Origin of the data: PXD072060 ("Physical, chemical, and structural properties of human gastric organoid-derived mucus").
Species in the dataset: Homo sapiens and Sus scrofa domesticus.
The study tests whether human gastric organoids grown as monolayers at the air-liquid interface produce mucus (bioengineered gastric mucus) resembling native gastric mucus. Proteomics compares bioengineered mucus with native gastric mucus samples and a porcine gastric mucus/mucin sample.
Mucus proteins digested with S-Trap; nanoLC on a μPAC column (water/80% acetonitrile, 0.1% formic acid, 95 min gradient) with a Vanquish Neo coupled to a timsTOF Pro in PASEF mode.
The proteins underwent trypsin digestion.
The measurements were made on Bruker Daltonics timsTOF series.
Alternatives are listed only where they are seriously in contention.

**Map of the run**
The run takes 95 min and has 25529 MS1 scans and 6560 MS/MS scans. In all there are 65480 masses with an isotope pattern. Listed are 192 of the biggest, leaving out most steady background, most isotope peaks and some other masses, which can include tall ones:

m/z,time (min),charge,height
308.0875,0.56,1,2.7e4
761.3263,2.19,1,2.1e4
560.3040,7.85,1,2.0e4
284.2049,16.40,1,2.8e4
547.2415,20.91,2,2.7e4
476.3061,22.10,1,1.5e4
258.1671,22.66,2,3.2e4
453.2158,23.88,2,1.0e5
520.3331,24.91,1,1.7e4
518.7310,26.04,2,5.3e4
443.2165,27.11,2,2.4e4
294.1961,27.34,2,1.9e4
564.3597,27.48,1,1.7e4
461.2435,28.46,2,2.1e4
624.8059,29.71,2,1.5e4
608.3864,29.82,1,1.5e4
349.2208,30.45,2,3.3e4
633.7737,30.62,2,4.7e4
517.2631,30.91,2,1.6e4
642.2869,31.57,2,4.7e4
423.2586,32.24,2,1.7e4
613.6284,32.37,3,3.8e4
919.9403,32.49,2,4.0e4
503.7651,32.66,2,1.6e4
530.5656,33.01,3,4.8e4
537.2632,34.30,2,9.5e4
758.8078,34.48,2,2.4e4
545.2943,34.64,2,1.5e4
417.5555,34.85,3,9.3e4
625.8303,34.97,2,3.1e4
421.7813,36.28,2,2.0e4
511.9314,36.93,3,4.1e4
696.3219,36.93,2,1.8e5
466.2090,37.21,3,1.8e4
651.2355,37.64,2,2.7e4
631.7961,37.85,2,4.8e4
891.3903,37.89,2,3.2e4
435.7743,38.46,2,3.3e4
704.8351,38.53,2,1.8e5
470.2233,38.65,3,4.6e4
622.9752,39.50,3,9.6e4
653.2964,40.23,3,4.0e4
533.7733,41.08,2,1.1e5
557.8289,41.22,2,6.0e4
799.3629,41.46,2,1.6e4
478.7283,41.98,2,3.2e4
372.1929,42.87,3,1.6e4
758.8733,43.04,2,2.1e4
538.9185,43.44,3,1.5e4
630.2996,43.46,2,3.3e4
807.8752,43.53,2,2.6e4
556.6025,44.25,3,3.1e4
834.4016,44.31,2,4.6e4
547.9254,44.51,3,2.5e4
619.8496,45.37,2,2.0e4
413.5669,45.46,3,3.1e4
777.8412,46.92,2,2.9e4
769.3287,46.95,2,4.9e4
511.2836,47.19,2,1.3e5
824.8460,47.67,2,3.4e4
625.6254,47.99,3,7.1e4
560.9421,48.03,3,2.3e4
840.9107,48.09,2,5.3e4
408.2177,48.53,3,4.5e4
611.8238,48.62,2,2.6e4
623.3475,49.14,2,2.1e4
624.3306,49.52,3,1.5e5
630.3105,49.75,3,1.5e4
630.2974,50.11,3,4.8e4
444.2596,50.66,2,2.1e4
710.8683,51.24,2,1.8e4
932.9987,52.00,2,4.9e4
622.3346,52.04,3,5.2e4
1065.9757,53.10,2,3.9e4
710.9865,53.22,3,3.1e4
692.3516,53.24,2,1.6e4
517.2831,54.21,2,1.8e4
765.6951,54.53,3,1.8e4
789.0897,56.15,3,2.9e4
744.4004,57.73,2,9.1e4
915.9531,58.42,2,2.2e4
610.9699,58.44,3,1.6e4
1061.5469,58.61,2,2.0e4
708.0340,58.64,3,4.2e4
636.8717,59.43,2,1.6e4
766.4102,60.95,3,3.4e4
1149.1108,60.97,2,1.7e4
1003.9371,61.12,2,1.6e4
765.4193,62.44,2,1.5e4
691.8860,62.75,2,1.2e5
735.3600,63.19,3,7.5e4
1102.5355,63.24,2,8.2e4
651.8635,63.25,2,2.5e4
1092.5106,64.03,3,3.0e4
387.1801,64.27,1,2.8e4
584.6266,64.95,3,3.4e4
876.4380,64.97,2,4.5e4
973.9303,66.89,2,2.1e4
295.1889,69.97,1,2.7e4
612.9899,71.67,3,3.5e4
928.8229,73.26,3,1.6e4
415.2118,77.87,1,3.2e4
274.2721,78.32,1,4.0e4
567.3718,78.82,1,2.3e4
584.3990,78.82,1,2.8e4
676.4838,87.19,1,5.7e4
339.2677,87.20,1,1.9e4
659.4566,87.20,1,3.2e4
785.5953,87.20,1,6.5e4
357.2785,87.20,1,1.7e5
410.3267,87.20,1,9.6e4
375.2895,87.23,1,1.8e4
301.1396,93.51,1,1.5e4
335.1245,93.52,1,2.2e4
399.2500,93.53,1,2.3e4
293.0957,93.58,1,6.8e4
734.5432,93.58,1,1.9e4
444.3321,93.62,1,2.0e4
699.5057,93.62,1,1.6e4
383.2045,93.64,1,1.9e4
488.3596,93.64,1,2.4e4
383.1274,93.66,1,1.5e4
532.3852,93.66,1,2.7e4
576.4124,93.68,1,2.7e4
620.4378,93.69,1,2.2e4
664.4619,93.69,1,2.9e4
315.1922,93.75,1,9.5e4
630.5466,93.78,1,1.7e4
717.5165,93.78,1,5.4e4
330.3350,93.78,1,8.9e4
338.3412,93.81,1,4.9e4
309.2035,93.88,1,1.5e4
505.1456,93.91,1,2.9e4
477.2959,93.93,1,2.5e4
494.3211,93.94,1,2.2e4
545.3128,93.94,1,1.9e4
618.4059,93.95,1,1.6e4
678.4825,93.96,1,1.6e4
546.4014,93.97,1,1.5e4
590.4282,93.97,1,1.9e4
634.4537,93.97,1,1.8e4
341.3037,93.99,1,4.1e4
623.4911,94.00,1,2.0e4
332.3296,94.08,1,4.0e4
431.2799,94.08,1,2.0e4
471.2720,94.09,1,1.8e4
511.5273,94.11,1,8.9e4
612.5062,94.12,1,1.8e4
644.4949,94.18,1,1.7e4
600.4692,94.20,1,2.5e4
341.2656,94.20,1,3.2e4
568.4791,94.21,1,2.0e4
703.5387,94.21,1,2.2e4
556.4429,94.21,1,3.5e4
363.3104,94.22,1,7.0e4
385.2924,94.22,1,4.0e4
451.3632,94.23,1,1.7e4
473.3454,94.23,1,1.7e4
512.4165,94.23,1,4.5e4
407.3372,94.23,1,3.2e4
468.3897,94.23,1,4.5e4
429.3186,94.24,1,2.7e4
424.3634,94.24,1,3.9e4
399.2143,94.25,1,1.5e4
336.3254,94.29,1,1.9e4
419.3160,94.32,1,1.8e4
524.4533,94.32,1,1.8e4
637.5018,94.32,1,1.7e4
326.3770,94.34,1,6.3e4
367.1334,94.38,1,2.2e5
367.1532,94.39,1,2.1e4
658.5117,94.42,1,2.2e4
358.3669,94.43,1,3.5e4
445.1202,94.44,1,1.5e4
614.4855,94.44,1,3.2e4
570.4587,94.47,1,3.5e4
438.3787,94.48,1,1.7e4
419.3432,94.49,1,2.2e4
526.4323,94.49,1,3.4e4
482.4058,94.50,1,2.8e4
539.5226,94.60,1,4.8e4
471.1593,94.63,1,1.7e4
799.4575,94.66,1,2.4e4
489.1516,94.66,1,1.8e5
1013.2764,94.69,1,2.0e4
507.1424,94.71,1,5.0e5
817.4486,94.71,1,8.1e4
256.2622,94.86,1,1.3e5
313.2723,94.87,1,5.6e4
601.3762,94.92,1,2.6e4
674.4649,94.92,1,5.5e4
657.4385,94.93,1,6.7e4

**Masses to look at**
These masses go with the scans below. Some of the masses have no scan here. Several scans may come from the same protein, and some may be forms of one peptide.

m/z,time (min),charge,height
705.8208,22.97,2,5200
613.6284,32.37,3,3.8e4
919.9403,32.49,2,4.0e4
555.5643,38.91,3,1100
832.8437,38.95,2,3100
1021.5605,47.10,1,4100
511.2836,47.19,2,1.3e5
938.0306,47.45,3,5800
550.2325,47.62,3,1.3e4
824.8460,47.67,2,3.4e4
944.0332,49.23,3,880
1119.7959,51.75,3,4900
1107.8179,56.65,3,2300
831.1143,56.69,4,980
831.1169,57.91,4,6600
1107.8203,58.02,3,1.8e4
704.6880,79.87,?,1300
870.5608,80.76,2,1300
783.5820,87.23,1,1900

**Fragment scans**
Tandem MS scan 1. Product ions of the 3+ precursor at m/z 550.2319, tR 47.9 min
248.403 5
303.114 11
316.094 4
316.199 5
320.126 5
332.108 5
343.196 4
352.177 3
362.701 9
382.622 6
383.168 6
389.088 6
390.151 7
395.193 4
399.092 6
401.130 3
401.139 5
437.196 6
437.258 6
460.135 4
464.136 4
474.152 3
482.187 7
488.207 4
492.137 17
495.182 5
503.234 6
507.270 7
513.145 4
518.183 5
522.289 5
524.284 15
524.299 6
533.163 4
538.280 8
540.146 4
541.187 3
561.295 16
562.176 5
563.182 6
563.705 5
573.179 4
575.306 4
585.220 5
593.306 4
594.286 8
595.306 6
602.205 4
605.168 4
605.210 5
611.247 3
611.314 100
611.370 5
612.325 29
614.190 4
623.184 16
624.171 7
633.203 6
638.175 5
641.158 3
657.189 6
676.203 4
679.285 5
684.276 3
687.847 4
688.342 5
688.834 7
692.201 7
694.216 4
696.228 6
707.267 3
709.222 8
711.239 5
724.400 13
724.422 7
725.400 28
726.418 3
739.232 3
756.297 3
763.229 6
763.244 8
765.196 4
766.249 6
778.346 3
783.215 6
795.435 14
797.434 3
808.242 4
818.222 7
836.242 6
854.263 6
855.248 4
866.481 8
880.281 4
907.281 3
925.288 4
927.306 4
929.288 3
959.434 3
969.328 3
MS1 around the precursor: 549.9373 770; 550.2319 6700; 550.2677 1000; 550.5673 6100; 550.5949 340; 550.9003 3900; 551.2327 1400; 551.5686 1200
Candidate sequences:
* SEDC[Carbamidomethyl]MC[Carbamidomethyl]AALSSYVR - 0.99
Source protein: Mucin-5AC (A0A4X1UH20, Sus scrofa)
Ion assignments: {"int C[Carbamidomethyl]AA": 303.114, "b3": 332.108, "int AALS": 343.196, "y6++": 362.701, "y3": 437.258, "b4": 492.137, "y4": 524.284, "y5-H2O": 593.306, "y5-NH3": 594.286, "b5-H2O": 605.168, "y5": 611.314, "b5": 623.184, "y6": 724.400, "b6-H2O": 765.196, "b6": 783.215, "y7": 795.435, "b7-H2O": 836.242, "b7": 854.263, "y8": 866.481, "b8-H2O": 907.281, "b8": 925.288}

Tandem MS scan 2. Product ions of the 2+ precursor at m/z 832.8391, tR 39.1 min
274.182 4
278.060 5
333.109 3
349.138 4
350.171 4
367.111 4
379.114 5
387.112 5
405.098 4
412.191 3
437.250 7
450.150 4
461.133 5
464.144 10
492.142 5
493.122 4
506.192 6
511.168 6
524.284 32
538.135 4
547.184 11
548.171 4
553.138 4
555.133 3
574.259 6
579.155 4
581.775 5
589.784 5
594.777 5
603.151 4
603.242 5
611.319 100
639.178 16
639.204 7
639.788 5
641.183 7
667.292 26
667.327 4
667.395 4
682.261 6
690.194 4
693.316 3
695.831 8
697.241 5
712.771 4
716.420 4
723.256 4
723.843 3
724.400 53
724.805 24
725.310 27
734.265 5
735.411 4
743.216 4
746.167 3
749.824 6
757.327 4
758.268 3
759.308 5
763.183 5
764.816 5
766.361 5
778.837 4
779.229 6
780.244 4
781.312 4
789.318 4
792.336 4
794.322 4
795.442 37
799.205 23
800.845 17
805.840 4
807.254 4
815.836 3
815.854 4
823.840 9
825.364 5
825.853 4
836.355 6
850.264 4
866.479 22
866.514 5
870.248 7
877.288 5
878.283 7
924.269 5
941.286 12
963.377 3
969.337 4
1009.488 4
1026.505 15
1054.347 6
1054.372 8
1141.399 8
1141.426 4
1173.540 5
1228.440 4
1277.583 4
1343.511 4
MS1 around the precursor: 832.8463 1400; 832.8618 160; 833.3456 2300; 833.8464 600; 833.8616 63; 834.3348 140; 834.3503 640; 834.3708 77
Against scan 1, the neutral mass is about 15.99 Da heavier. The peaks in common include that scan's b4, y3, y4, y5, y6, y7 and y8. Shifted by that mass: that scan's b5 to 639.178, b6 to 799.205, b7 to 870.248, b8 to 941.286.
Candidate sequences:
* SEDC[Carbamidomethyl]M[Oxidation]C[Carbamidomethyl]AALSSYVR - 0.99
Source protein: Mucin-5AC (A0A4X1UH20, Sus scrofa)
Ion assignments: {"y2": 274.182, "int SYV": 350.171, "int M[Oxidation]C[Carbamidomethyl]A": 379.114, "y3": 437.250, "int M[Oxidation]C[Carbamidomethyl]AA": 450.150, "a4": 464.144, "b4": 492.142, "y4": 524.284, "y5": 611.319, "b5": 639.178, "y11++": 667.292, "y6": 724.400, "y12++": 724.805, "y12++ 13C": 725.310, "y13-CH4SO++": 757.327, "y13++": 789.318, "y7": 795.442, "b6": 799.205, "precursor-CH4SO++": 800.845, "precursor-H2O++": 823.840, "y8": 866.479, "b7": 870.248, "b8-CH4SO": 877.288, "b8": 941.286, "y9-NH3": 1009.488, "y9": 1026.505, "b9": 1054.372, "b10": 1141.399, "y10": 1173.540, "b11": 1228.440}

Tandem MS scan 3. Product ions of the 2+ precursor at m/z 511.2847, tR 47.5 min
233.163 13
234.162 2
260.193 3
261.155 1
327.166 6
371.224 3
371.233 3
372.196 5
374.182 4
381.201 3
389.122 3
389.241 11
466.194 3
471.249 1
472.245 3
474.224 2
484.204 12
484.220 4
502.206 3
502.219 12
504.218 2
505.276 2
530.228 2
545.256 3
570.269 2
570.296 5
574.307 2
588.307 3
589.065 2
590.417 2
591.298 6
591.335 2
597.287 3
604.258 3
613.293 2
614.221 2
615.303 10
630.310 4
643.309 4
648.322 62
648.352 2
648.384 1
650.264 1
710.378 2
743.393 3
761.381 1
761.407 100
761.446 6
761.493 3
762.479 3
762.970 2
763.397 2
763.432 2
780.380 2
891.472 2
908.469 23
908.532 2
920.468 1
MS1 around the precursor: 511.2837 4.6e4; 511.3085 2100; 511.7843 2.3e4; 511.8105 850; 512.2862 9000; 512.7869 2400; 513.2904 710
Candidate sequences:
* LFLGSDELK - 0.99
Source protein: Mucin-5AC (A0A4X1UH20, Sus scrofa)
Ion assignments: {"a2": 233.163, "y2": 260.193, "b2": 261.155, "y3-H2O": 371.233, "y7-H2O++": 372.196, "y7++": 381.201, "y3": 389.241, "y5": 591.298, "b6-H2O": 615.303, "y6-H2O": 630.310, "y6": 648.322, "y7-H2O": 743.393, "y7": 761.407, "y8": 908.469}

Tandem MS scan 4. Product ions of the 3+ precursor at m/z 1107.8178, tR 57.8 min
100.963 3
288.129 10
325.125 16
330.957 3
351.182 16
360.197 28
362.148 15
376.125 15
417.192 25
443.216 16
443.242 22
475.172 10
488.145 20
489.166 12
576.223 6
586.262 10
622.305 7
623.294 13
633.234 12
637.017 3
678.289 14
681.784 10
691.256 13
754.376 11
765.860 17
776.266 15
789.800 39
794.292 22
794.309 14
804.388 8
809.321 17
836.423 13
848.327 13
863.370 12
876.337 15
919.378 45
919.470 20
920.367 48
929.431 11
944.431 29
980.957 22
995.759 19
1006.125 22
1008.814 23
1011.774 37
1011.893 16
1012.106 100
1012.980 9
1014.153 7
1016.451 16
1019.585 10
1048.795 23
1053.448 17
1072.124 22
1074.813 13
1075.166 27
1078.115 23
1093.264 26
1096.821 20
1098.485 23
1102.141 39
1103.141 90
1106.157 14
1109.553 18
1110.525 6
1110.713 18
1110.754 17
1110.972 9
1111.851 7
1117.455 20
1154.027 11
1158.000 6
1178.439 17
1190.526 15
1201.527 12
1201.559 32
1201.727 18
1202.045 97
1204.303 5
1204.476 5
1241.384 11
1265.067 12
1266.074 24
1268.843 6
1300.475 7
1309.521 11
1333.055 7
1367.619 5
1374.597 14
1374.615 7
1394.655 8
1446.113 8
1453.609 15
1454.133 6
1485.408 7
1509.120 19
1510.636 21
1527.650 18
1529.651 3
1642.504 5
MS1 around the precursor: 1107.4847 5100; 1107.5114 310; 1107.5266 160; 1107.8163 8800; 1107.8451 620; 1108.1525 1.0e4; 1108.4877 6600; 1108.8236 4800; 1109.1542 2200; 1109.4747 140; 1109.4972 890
Candidate sequences:
* TWQC[Carbamidomethyl]TDQPC[Carbamidomethyl]LATC[Carbamidomethyl]AVYGDGHYLTFDGQR with an M+1 precursor - 0.45
Source protein: Mucin-5AC (A0A4X1UH20, Sus scrofa), if the peptide is right
Ion assignments: {"b2": 288.129, "y3": 360.197, "b4": 576.223, "y5": 622.305, "y7": 836.423, "b7": 920.367, "y26+++": 1011.774, "y26+++ 13C": 1012.106, "y22++": 1265.067}

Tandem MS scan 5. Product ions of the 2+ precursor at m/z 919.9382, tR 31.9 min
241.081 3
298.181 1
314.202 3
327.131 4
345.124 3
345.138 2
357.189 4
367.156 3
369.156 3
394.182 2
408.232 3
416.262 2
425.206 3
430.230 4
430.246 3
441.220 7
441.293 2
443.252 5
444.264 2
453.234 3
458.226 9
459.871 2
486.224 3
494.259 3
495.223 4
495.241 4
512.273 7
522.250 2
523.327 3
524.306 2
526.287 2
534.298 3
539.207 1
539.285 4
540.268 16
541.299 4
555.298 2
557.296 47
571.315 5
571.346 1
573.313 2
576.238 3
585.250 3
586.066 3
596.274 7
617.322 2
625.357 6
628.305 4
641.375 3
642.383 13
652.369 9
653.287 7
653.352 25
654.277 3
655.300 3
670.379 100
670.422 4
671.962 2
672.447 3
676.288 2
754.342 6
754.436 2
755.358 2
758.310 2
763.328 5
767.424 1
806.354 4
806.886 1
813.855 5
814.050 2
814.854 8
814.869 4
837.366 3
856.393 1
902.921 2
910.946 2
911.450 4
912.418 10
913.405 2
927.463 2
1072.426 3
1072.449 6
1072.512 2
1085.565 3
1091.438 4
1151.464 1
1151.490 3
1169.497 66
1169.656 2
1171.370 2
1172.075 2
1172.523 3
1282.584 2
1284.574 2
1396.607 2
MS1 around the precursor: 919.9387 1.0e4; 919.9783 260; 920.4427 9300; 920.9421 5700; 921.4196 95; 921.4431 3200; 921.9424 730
Candidate sequences:
* VITENIPC[Carbamidomethyl]GTTGTTC[Carbamidomethyl]SK - 0.95
Source protein: Mucin-5AC (A0A4X1UH20, Sus scrofa)
Ion assignments: {"b3": 314.202, "int TEN-H2O": 327.131, "int TEN": 345.138, "y3": 394.182, "b4": 443.252, "int ITEN": 458.226, "y4": 495.223, "b5-H2O": 539.285, "b5-NH3": 540.268, "b5": 557.296, "y11-H2O++": 576.238, "y11++": 585.250, "y5": 596.274, "a6": 642.383, "b6-H2O": 652.369, "y6": 653.287, "b6-NH3": 653.352, "b6": 670.379, "y7": 754.342, "y14++": 763.328, "b7": 767.424, "y15++": 813.855, "y8-H2O": 837.366, "precursor-H2O++": 910.946, "precursor-H2O++ 13C": 911.450, "y9": 912.418, "b8": 927.463, "y10": 1072.449, "y11-H2O": 1151.490, "y11": 1169.497, "y12": 1282.584, "y13": 1396.607}

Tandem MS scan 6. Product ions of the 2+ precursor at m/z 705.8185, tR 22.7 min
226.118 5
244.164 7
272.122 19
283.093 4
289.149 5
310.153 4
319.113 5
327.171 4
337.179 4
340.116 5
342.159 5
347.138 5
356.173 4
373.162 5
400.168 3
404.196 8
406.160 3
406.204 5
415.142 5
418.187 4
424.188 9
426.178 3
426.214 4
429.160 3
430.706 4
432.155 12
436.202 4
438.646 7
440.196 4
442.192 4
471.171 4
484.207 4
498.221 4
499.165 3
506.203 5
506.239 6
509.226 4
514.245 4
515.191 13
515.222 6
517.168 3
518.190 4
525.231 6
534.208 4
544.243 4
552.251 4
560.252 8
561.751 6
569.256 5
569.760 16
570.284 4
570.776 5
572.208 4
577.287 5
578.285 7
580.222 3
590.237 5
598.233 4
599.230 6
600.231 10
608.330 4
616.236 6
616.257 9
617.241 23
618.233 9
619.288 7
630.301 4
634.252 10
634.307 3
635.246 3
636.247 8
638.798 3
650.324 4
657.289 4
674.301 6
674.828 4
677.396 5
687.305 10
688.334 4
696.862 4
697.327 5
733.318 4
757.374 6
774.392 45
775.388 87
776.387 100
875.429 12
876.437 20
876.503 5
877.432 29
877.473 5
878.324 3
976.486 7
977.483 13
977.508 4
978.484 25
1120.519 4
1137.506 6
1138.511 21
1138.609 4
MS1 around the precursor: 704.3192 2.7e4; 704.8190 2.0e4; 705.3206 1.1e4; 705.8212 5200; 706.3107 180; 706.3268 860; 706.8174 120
Candidate sequences:
* DGVC[Carbamidomethyl]TTPTATC[Carbamidomethyl]PK with an M+3 precursor - 0.99
Source protein: Mucin-5AC (A0A4X1UH20, Sus scrofa)
Ion assignments: {"y2": 244.164, "b3": 272.122, "y3": 404.196, "b4": 432.155, "b5-H2O": 515.191, "y10-NH3++": 560.252, "b6-H2O": 616.236, "b6-H2O 13C": 617.241, "b6": 634.252, "y7": 774.392, "y8": 875.429, "y8 13C": 876.437, "y9": 976.486, "y9 13C": 977.483, "y9 13C2": 978.484}

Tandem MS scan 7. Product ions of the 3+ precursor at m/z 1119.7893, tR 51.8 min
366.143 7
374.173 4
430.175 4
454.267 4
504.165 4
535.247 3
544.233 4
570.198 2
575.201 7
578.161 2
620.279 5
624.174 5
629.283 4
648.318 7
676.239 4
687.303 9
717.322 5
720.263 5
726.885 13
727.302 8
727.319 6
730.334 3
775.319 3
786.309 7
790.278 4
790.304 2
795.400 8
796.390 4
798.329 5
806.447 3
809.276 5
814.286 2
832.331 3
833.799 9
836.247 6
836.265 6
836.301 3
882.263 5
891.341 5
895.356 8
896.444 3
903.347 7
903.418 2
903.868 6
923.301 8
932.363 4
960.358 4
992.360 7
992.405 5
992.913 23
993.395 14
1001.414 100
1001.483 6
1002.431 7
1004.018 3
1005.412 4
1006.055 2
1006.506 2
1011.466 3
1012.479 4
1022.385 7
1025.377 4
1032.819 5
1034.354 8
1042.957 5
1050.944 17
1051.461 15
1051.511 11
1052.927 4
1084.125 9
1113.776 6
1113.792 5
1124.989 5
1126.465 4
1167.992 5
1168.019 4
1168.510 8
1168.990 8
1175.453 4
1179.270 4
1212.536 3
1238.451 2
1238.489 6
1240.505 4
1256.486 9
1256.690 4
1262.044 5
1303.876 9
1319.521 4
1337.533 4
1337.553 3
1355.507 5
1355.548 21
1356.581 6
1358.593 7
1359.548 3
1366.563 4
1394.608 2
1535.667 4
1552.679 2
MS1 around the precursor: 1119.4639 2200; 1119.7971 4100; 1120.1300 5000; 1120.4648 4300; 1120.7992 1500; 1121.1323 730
Candidate sequences:
* SDEGDATC[Carbamidomethyl]SVSFVPVDGC[Carbamidomethyl]TC[Carbamidomethyl]SNDTFLDDTGK with an M+1 precursor - 0.90
Source protein: Mucin-5AC (A0A4X1UH20, Sus scrofa)
Ion assignments: {"b5": 504.165, "b6": 575.201, "y6": 648.318, "b7": 676.239, "y7": 795.400, "b8": 836.265, "y8": 896.444, "y16++": 903.347, "b9": 923.301, "y18-H2O++": 992.405, "y18-NH3++": 992.913, "y18++": 1001.414, "y9": 1011.466, "y9 13C": 1012.479, "b10": 1022.385, "y19++": 1050.944, "precursor-NH3+++": 1113.776, "y21++": 1167.992, "y11": 1212.536, "b12-H2O": 1238.451, "b12": 1256.486, "b13-H2O": 1337.533, "b13": 1355.548}

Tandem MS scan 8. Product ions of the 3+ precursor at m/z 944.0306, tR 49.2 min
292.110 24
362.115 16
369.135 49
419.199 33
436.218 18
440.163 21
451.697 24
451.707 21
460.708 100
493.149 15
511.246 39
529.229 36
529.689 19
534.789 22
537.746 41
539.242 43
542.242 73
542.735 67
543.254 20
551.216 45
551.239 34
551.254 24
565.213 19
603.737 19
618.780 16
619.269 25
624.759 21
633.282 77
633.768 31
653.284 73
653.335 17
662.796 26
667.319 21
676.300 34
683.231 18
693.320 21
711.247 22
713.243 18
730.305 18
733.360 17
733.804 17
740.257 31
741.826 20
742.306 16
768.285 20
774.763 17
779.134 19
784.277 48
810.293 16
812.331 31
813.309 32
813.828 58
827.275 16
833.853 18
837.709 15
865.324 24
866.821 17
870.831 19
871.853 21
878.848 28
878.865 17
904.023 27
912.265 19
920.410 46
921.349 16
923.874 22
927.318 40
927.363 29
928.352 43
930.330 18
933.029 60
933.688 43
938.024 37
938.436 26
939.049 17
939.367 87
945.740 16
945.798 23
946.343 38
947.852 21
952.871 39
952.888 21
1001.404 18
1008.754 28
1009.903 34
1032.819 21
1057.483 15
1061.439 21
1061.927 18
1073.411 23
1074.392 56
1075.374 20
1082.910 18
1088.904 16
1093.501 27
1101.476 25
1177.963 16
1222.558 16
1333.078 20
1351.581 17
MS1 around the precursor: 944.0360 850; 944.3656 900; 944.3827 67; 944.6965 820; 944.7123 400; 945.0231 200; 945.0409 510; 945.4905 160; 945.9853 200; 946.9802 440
Candidate sequences:
* C[Carbamidomethyl]HAAVNPSTYYSNC[Carbamidomethyl]MFDTC[Carbamidomethyl]N[Deamidated]C[Carbamidomethyl]EK - 0.85
Source protein: Mucin-5AC (A0A4X1UH20, Sus scrofa)
Ion assignments: {"int SNC[Carbamidomethyl]": 362.115, "b3": 369.135, "b9-H2O++": 460.708, "a5": 511.246, "b5": 539.242, "b10-H2O++": 542.242, "b10-NH3++": 542.735, "y4": 551.216, "b10++": 551.239, "b6": 653.284, "b12++": 676.300, "y10++": 683.231, "y5": 711.247, "y11++": 740.257, "y12-H2O++": 774.763, "b15++": 878.848, "b9-H2O": 920.410, "y7": 927.318, "precursor-H2O+++": 938.024, "b17++": 1009.903, "y8": 1074.392, "b10": 1101.476, "b12": 1351.581}

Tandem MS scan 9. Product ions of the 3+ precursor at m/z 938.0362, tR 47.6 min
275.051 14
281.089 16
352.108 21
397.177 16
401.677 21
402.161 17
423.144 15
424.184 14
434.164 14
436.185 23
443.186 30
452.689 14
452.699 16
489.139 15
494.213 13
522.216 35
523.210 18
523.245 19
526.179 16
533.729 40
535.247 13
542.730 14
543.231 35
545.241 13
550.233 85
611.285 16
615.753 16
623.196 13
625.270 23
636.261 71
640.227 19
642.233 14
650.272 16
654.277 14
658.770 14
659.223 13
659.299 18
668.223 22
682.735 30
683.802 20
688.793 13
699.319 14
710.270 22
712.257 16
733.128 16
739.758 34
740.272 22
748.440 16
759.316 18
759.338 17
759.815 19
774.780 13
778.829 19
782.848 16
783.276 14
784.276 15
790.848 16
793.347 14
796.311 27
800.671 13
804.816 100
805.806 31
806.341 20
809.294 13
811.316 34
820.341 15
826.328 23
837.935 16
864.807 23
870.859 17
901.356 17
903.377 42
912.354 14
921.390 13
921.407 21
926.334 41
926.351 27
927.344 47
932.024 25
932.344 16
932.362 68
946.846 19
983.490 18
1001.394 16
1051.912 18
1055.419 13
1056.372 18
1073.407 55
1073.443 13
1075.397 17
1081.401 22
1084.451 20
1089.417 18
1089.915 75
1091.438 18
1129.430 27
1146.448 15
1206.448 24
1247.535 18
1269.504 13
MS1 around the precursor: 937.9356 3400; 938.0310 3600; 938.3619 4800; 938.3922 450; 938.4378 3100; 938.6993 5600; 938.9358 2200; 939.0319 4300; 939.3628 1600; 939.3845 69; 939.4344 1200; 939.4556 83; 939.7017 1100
Candidate sequences:
* C[Pyro-carbamidomethyl]HAAVNPSTYYSNC[Carbamidomethyl]MFDTC[Carbamidomethyl]NC[Carbamidomethyl]EK - 0.70
Source protein: Mucin-5AC (A0A4X1UH20, Sus scrofa), if the peptide is right
Ion assignments: {"b3": 352.108, "b8-H2O++": 401.677, "b8-NH3++": 402.161, "b4": 423.144, "y3": 436.185, "b9-NH3++": 452.689, "b5": 522.216, "b10-H2O++": 533.729, "b10++": 542.730, "y4": 550.233, "b11-NH3++": 615.753, "b6": 636.261, "b12-H2O++": 658.770, "y10++": 682.735, "y5": 710.270, "y11++": 739.758, "y12++": 783.276, "b14-NH3++": 796.311, "b14++": 804.816, "y6": 811.316, "b8": 820.341, "y13++": 864.807, "b9-H2O": 903.377, "b9": 921.390, "y7": 926.334, "y7 13C": 927.344, "precursor-H2O+++": 932.024, "precursor-NH3+++": 932.344, "precursor-H2O+++ 13C": 932.362, "b17++": 1001.394, "b18++": 1051.912, "y8-NH3": 1056.372, "y8": 1073.407, "b10": 1084.451, "b11": 1247.535}

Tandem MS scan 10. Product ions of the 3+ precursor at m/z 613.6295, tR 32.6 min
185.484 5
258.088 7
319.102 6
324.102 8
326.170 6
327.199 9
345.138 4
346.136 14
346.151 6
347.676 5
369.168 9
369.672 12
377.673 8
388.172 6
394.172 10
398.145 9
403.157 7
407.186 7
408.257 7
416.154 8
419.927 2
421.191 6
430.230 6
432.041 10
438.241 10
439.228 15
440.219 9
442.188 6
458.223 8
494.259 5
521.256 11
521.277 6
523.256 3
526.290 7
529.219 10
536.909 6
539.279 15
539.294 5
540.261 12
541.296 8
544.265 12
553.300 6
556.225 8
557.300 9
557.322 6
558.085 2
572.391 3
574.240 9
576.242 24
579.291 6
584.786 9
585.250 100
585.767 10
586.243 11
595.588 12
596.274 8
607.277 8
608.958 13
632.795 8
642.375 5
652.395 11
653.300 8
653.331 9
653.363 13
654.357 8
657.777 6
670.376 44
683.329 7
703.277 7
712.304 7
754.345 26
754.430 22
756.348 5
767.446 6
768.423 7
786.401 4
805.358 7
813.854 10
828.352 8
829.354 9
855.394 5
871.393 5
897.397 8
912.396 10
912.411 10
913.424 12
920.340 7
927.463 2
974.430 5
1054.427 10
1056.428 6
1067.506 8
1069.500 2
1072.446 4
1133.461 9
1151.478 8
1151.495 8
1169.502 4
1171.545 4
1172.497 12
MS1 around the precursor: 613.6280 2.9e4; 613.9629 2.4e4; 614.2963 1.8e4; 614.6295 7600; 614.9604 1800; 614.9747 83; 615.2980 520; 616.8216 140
Same neutral mass as scan 5, in a different charge state. Recurring here: that scan's y5, y6, y7, y9, y10, y11, y11++ and y15++.
Candidate sequences:
* VITENIPC[Carbamidomethyl]GTTGTTC[Carbamidomethyl]SK - 0.99
Source protein: Mucin-5AC (A0A4X1UH20, Sus scrofa)
Ion assignments: {"y7++": 377.673, "y3": 394.172, "int ITEN": 458.223, "b5-H2O": 539.279, "b5-NH3": 540.261, "b5": 557.300, "y11-H2O++": 576.242, "y11++": 585.250, "y5": 596.274, "y12-H2O++": 632.795, "y6": 653.300, "b6-NH3": 653.363, "b6": 670.376, "y7": 754.345, "y15-NH3++": 805.358, "y15++": 813.854, "y8": 855.394, "y9": 912.411, "b8": 927.463, "y10-H2O": 1054.427, "b10-H2O": 1067.506, "y10": 1072.446, "y11-H2O": 1151.478, "y11": 1169.502}

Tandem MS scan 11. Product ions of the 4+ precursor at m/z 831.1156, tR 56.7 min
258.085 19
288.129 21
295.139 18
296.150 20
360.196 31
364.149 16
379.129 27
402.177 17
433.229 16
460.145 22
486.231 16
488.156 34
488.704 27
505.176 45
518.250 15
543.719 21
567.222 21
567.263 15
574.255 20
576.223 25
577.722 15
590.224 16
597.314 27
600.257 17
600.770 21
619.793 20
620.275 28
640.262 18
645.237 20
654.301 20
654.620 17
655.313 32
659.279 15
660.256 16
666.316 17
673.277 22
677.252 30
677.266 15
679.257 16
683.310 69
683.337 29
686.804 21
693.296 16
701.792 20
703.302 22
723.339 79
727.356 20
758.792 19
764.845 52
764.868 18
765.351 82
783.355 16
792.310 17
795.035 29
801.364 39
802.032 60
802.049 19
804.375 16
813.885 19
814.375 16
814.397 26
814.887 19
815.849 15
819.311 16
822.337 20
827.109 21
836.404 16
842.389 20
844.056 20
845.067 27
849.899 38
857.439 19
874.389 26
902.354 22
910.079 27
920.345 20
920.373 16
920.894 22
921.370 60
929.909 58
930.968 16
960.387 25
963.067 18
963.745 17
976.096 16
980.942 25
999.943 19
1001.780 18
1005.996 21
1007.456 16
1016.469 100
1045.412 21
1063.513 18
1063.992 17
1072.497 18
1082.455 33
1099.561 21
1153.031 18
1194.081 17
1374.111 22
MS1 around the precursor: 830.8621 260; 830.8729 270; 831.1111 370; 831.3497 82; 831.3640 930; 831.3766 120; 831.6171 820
Candidate sequences:
* TWQC[Carbamidomethyl]TDQPC[Carbamidomethyl]LATC[Carbamidomethyl]AVYGDGHYLTFDGQR with an M+1 precursor - 0.90
Source protein: Mucin-5AC (A0A4X1UH20, Sus scrofa)
Ion assignments: {"b2": 288.129, "y3": 360.196, "int TFD": 364.149, "b4": 576.223, "y16+++": 620.275, "b5-NH3": 660.256, "b5": 677.266, "y12++": 683.310, "y6": 723.339, "y13++": 764.845, "y13++ 13C": 765.351, "b6": 792.310, "y14++": 814.375, "y15++": 849.899, "b7-H2O": 902.354, "b7": 920.345, "y16-H2O++": 920.894, "y16++": 929.909, "y18-NH3++": 1007.456, "y19-NH3++": 1063.992, "y19++": 1072.497}

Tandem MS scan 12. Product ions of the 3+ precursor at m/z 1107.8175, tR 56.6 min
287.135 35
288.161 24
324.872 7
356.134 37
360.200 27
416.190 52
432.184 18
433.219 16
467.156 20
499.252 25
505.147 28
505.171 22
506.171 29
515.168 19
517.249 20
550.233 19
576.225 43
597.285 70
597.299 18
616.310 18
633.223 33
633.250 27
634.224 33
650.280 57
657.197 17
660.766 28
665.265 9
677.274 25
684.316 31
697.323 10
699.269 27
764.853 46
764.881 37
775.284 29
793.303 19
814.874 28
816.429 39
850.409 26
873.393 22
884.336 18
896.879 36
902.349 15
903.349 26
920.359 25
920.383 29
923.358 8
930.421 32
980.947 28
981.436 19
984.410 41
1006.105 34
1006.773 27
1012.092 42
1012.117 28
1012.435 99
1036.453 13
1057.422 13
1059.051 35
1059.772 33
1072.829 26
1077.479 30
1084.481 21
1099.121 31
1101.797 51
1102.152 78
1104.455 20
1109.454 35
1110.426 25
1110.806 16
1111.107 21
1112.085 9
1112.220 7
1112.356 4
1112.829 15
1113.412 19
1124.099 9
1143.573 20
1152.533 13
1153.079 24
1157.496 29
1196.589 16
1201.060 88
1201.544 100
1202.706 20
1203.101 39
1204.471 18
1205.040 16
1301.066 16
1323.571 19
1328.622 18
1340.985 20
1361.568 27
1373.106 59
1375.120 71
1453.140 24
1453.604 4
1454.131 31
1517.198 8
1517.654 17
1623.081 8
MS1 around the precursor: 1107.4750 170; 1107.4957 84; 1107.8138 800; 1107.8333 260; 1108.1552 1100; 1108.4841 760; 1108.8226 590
Candidate sequences:
* TWQC[Carbamidomethyl]TDQPC[Carbamidomethyl]LATC[Carbamidomethyl]AVYGDGHYLTFDGQR with an M+1 precursor - 0.75
Source protein: Mucin-5AC (A0A4X1UH20, Sus scrofa), if the peptide is right
Ion assignments: {"y3": 360.200, "b3": 416.190, "int QC[Carbamidomethyl]TD": 505.171, "int QC[Carbamidomethyl]TD 13C": 506.171, "b4": 576.225, "y10++": 597.285, "b5": 677.274, "y13++": 764.853, "b6-NH3": 775.284, "b7-H2O": 902.349, "b7-H2O 13C": 903.349, "b7": 920.359, "precursor-NH3+++": 1101.797, "y20++": 1152.533, "y21++": 1201.060, "b11": 1361.568, "y24++": 1373.106, "y25++": 1453.140}

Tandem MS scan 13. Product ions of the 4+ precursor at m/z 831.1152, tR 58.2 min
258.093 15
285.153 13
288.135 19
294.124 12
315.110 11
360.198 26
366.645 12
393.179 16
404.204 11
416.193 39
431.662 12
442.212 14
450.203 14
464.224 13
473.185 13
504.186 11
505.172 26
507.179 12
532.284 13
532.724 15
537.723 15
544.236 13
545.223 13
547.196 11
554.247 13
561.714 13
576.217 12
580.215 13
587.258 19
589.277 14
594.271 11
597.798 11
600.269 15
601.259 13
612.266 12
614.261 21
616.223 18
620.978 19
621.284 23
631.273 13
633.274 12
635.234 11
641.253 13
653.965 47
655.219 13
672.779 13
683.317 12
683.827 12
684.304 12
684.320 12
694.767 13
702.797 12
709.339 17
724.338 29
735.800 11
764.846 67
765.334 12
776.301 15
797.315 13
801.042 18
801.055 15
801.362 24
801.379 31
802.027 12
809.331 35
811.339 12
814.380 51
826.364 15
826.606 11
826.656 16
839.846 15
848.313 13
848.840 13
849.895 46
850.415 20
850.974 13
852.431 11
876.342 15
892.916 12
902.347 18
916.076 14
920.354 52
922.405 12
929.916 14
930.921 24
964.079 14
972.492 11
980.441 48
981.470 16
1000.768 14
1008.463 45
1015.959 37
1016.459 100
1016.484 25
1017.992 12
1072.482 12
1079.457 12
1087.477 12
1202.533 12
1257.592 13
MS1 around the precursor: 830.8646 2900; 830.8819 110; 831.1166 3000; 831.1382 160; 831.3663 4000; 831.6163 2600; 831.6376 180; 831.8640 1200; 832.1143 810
Candidate sequences:
* TWQC[Carbamidomethyl]TDQPC[Carbamidomethyl]LATC[Carbamidomethyl]AVYGDGHYLTFDGQR with an M+1 precursor - 0.90
Source protein: Mucin-5AC (A0A4X1UH20, Sus scrofa)
Ion assignments: {"b2": 288.135, "y3": 360.198, "b3": 416.193, "int PC[Carbamidomethyl]LA": 442.212, "int QC[Carbamidomethyl]TD": 505.172, "b4": 576.217, "y17+++": 653.965, "y12++": 683.317, "y13++": 764.846, "y21+++": 801.042, "y21+++ 13C": 801.379, "y14++": 814.380, "precursor-H2O++++": 826.364, "precursor-NH3++++": 826.606, "y15++": 849.895, "b7-H2O": 902.347, "b7": 920.354, "y16++": 929.916, "y17++": 980.441, "y8-H2O": 981.470, "y18++": 1015.959, "y18++ 13C": 1016.459, "y19++": 1072.482}

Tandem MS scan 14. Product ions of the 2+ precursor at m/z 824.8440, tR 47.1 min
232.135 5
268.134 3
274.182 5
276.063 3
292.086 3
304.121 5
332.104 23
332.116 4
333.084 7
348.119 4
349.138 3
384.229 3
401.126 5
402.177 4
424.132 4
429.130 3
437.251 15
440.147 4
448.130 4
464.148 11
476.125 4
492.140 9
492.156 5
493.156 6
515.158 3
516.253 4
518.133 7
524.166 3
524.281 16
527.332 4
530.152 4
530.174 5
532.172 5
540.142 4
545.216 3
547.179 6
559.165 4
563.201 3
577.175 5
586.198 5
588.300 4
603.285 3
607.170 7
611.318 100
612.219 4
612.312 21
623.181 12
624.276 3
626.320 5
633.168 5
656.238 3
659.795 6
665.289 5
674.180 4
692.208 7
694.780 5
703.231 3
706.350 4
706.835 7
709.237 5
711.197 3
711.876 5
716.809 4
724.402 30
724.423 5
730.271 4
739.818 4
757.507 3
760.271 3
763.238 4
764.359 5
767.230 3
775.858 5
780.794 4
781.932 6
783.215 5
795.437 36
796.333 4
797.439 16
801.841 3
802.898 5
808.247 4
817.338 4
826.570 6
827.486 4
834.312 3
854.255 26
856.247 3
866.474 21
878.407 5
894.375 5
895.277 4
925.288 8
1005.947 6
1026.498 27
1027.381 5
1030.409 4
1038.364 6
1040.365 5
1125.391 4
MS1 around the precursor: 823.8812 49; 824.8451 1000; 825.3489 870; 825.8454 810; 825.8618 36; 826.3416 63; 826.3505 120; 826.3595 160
The same neutral mass as scan 1, in a different charge state. Recurring here: scan 1's b7, b8, y3, y4, y5, y6, y7 and y8.
Candidate sequences:
* SEDC[Carbamidomethyl]MC[Carbamidomethyl]AALSSYVR - 0.99
Source protein: Mucin-5AC (A0A4X1UH20, Sus scrofa)
Ion assignments: {"y2": 274.182, "int DC[Carbamidomethyl]": 276.063, "b3": 332.104, "y3": 437.251, "a4": 464.148, "b4": 492.140, "y4": 524.281, "y5": 611.318, "b5": 623.181, "y12++": 716.809, "y6": 724.402, "b6": 783.215, "y7": 795.437, "b7": 854.255, "y8": 866.474, "b8": 925.288, "y9": 1026.498, "b9": 1038.364, "b10": 1125.391}

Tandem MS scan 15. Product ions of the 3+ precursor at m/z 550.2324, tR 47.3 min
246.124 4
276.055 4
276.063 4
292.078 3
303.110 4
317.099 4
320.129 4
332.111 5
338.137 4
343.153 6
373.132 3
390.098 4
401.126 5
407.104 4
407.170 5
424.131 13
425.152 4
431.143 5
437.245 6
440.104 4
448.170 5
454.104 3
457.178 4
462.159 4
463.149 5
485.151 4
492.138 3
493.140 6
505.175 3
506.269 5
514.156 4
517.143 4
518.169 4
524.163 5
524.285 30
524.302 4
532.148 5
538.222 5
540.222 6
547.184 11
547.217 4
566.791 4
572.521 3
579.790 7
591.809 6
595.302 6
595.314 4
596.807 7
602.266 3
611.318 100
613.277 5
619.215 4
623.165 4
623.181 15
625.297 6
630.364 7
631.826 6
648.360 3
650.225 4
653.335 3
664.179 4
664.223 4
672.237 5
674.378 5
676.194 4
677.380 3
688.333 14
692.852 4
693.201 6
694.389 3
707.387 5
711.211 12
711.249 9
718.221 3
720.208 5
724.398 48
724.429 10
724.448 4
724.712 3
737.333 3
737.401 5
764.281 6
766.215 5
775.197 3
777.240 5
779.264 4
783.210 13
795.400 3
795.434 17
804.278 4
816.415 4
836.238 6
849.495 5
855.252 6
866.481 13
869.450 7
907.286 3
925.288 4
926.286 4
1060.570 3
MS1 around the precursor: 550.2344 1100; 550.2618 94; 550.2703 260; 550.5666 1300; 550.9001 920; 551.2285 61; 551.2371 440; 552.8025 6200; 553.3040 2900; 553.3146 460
Same precursor as scan 1. Shared peaks include that scan's b5, b6, b8, y4, y5, y6, y7 and y8.
Candidate sequences:
* SEDC[Carbamidomethyl]MC[Carbamidomethyl]AALSSYVR - 0.99
Source protein: Mucin-5AC (A0A4X1UH20, Sus scrofa)
Ion assignments: {"b3": 332.111, "int SSY": 338.137, "int DC[Carbamidomethyl]M": 407.104, "y3": 437.245, "b4": 492.138, "y4-H2O": 506.269, "y4": 524.285, "y5": 611.318, "b5": 623.181, "y6": 724.398, "b6": 783.210, "y7": 795.434, "b7-H2O": 836.238, "y8": 866.481, "b8-H2O": 907.286, "b8": 925.288, "b8 13C": 926.286}

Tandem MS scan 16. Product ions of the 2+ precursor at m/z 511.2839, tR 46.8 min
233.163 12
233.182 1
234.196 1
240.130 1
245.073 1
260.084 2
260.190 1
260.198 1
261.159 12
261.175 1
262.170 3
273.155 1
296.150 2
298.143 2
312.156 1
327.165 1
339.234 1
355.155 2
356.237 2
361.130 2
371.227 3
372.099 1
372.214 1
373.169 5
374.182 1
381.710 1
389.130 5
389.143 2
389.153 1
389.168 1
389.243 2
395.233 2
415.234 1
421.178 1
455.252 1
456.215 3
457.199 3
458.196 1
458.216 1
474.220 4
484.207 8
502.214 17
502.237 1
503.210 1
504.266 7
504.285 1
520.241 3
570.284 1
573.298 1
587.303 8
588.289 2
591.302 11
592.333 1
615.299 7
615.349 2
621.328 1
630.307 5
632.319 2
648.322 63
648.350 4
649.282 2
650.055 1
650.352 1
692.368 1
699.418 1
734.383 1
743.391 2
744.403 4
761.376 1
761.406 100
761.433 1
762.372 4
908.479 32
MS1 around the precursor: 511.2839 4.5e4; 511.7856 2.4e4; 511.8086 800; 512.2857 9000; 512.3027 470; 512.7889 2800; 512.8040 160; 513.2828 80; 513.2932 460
The same precursor as scan 3. Recurring here: scan 3's b2, y2, y3, y5, y6, y7 and y8.
Candidate sequences:
* LFLGSDELK - 0.99
Source protein: Mucin-5AC (A0A4X1UH20, Sus scrofa)
Ion assignments: {"a2": 233.163, "y2": 260.198, "b2": 261.159, "y5++": 296.150, "b3-H2O": 356.237, "y3-H2O": 371.227, "y3-NH3": 372.214, "int GSDE": 389.130, "y3": 389.243, "y4": 504.266, "y5-H2O": 573.298, "y5": 591.302, "y6-H2O": 630.307, "y6": 648.322, "y7-H2O": 743.391, "y7": 761.406, "b7": 762.372, "y8": 908.479}

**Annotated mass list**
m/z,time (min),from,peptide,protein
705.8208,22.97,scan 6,DGVC[Carbamidomethyl]TTPTATC[Carbamidomethyl]PK with an M+3 precursor,Mucin-5AC (A0A4X1UH20)
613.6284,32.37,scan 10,VITENIPC[Carbamidomethyl]GTTGTTC[Carbamidomethyl]SK,Mucin-5AC (A0A4X1UH20)
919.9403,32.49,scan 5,VITENIPC[Carbamidomethyl]GTTGTTC[Carbamidomethyl]SK,Mucin-5AC (A0A4X1UH20)
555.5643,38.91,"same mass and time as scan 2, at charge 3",SEDC[Carbamidomethyl]M[Oxidation]C[Carbamidomethyl]AALSSYVR,Mucin-5AC (A0A4X1UH20)
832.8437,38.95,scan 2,SEDC[Carbamidomethyl]M[Oxidation]C[Carbamidomethyl]AALSSYVR,Mucin-5AC (A0A4X1UH20)
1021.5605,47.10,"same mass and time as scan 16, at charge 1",LFLGSDELK,Mucin-5AC (A0A4X1UH20)
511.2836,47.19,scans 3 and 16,LFLGSDELK,Mucin-5AC (A0A4X1UH20)
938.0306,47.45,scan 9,C[Pyro-carbamidomethyl]HAAVNPSTYYSNC[Carbamidomethyl]MFDTC[Carbamidomethyl]NC[Carbamidomethyl]EK (uncertain),"Mucin-5AC (A0A4X1UH20), if the peptide is right"
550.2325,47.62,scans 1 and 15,SEDC[Carbamidomethyl]MC[Carbamidomethyl]AALSSYVR,Mucin-5AC (A0A4X1UH20)
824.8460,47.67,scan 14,SEDC[Carbamidomethyl]MC[Carbamidomethyl]AALSSYVR,Mucin-5AC (A0A4X1UH20)
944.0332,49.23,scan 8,C[Carbamidomethyl]HAAVNPSTYYSNC[Carbamidomethyl]MFDTC[Carbamidomethyl]N[Deamidated]C[Carbamidomethyl]EK,Mucin-5AC (A0A4X1UH20)
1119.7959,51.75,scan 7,SDEGDATC[Carbamidomethyl]SVSFVPVDGC[Carbamidomethyl]TC[Carbamidomethyl]SNDTFLDDTGK with an M+1 precursor,Mucin-5AC (A0A4X1UH20)
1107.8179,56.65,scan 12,TWQC[Carbamidomethyl]TDQPC[Carbamidomethyl]LATC[Carbamidomethyl]AVYGDGHYLTFDGQR with an M+1 precursor (uncertain),"Mucin-5AC (A0A4X1UH20), if the peptide is right"
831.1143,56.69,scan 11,TWQC[Carbamidomethyl]TDQPC[Carbamidomethyl]LATC[Carbamidomethyl]AVYGDGHYLTFDGQR with an M+1 precursor,Mucin-5AC (A0A4X1UH20)
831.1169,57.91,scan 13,TWQC[Carbamidomethyl]TDQPC[Carbamidomethyl]LATC[Carbamidomethyl]AVYGDGHYLTFDGQR with an M+1 precursor,Mucin-5AC (A0A4X1UH20)
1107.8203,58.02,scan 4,TWQC[Carbamidomethyl]TDQPC[Carbamidomethyl]LATC[Carbamidomethyl]AVYGDGHYLTFDGQR with an M+1 precursor (only a guess),"Mucin-5AC (A0A4X1UH20), if the peptide is right"
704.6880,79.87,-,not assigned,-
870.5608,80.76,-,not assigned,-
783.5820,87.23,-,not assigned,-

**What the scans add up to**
- Scans 1, 2, 3, 5, 6, 7, 8, 10, 11, 13, 14, 15 and 16: 7 peptides of Mucin-5AC (A0A4X1UH20, Sus scrofa). These scans cover residues 625-661, 675-687, 706-736, 854-881, 909-925 and 929-937 of its 3404 residues. Scans 4, 9 and 12 may belong here too.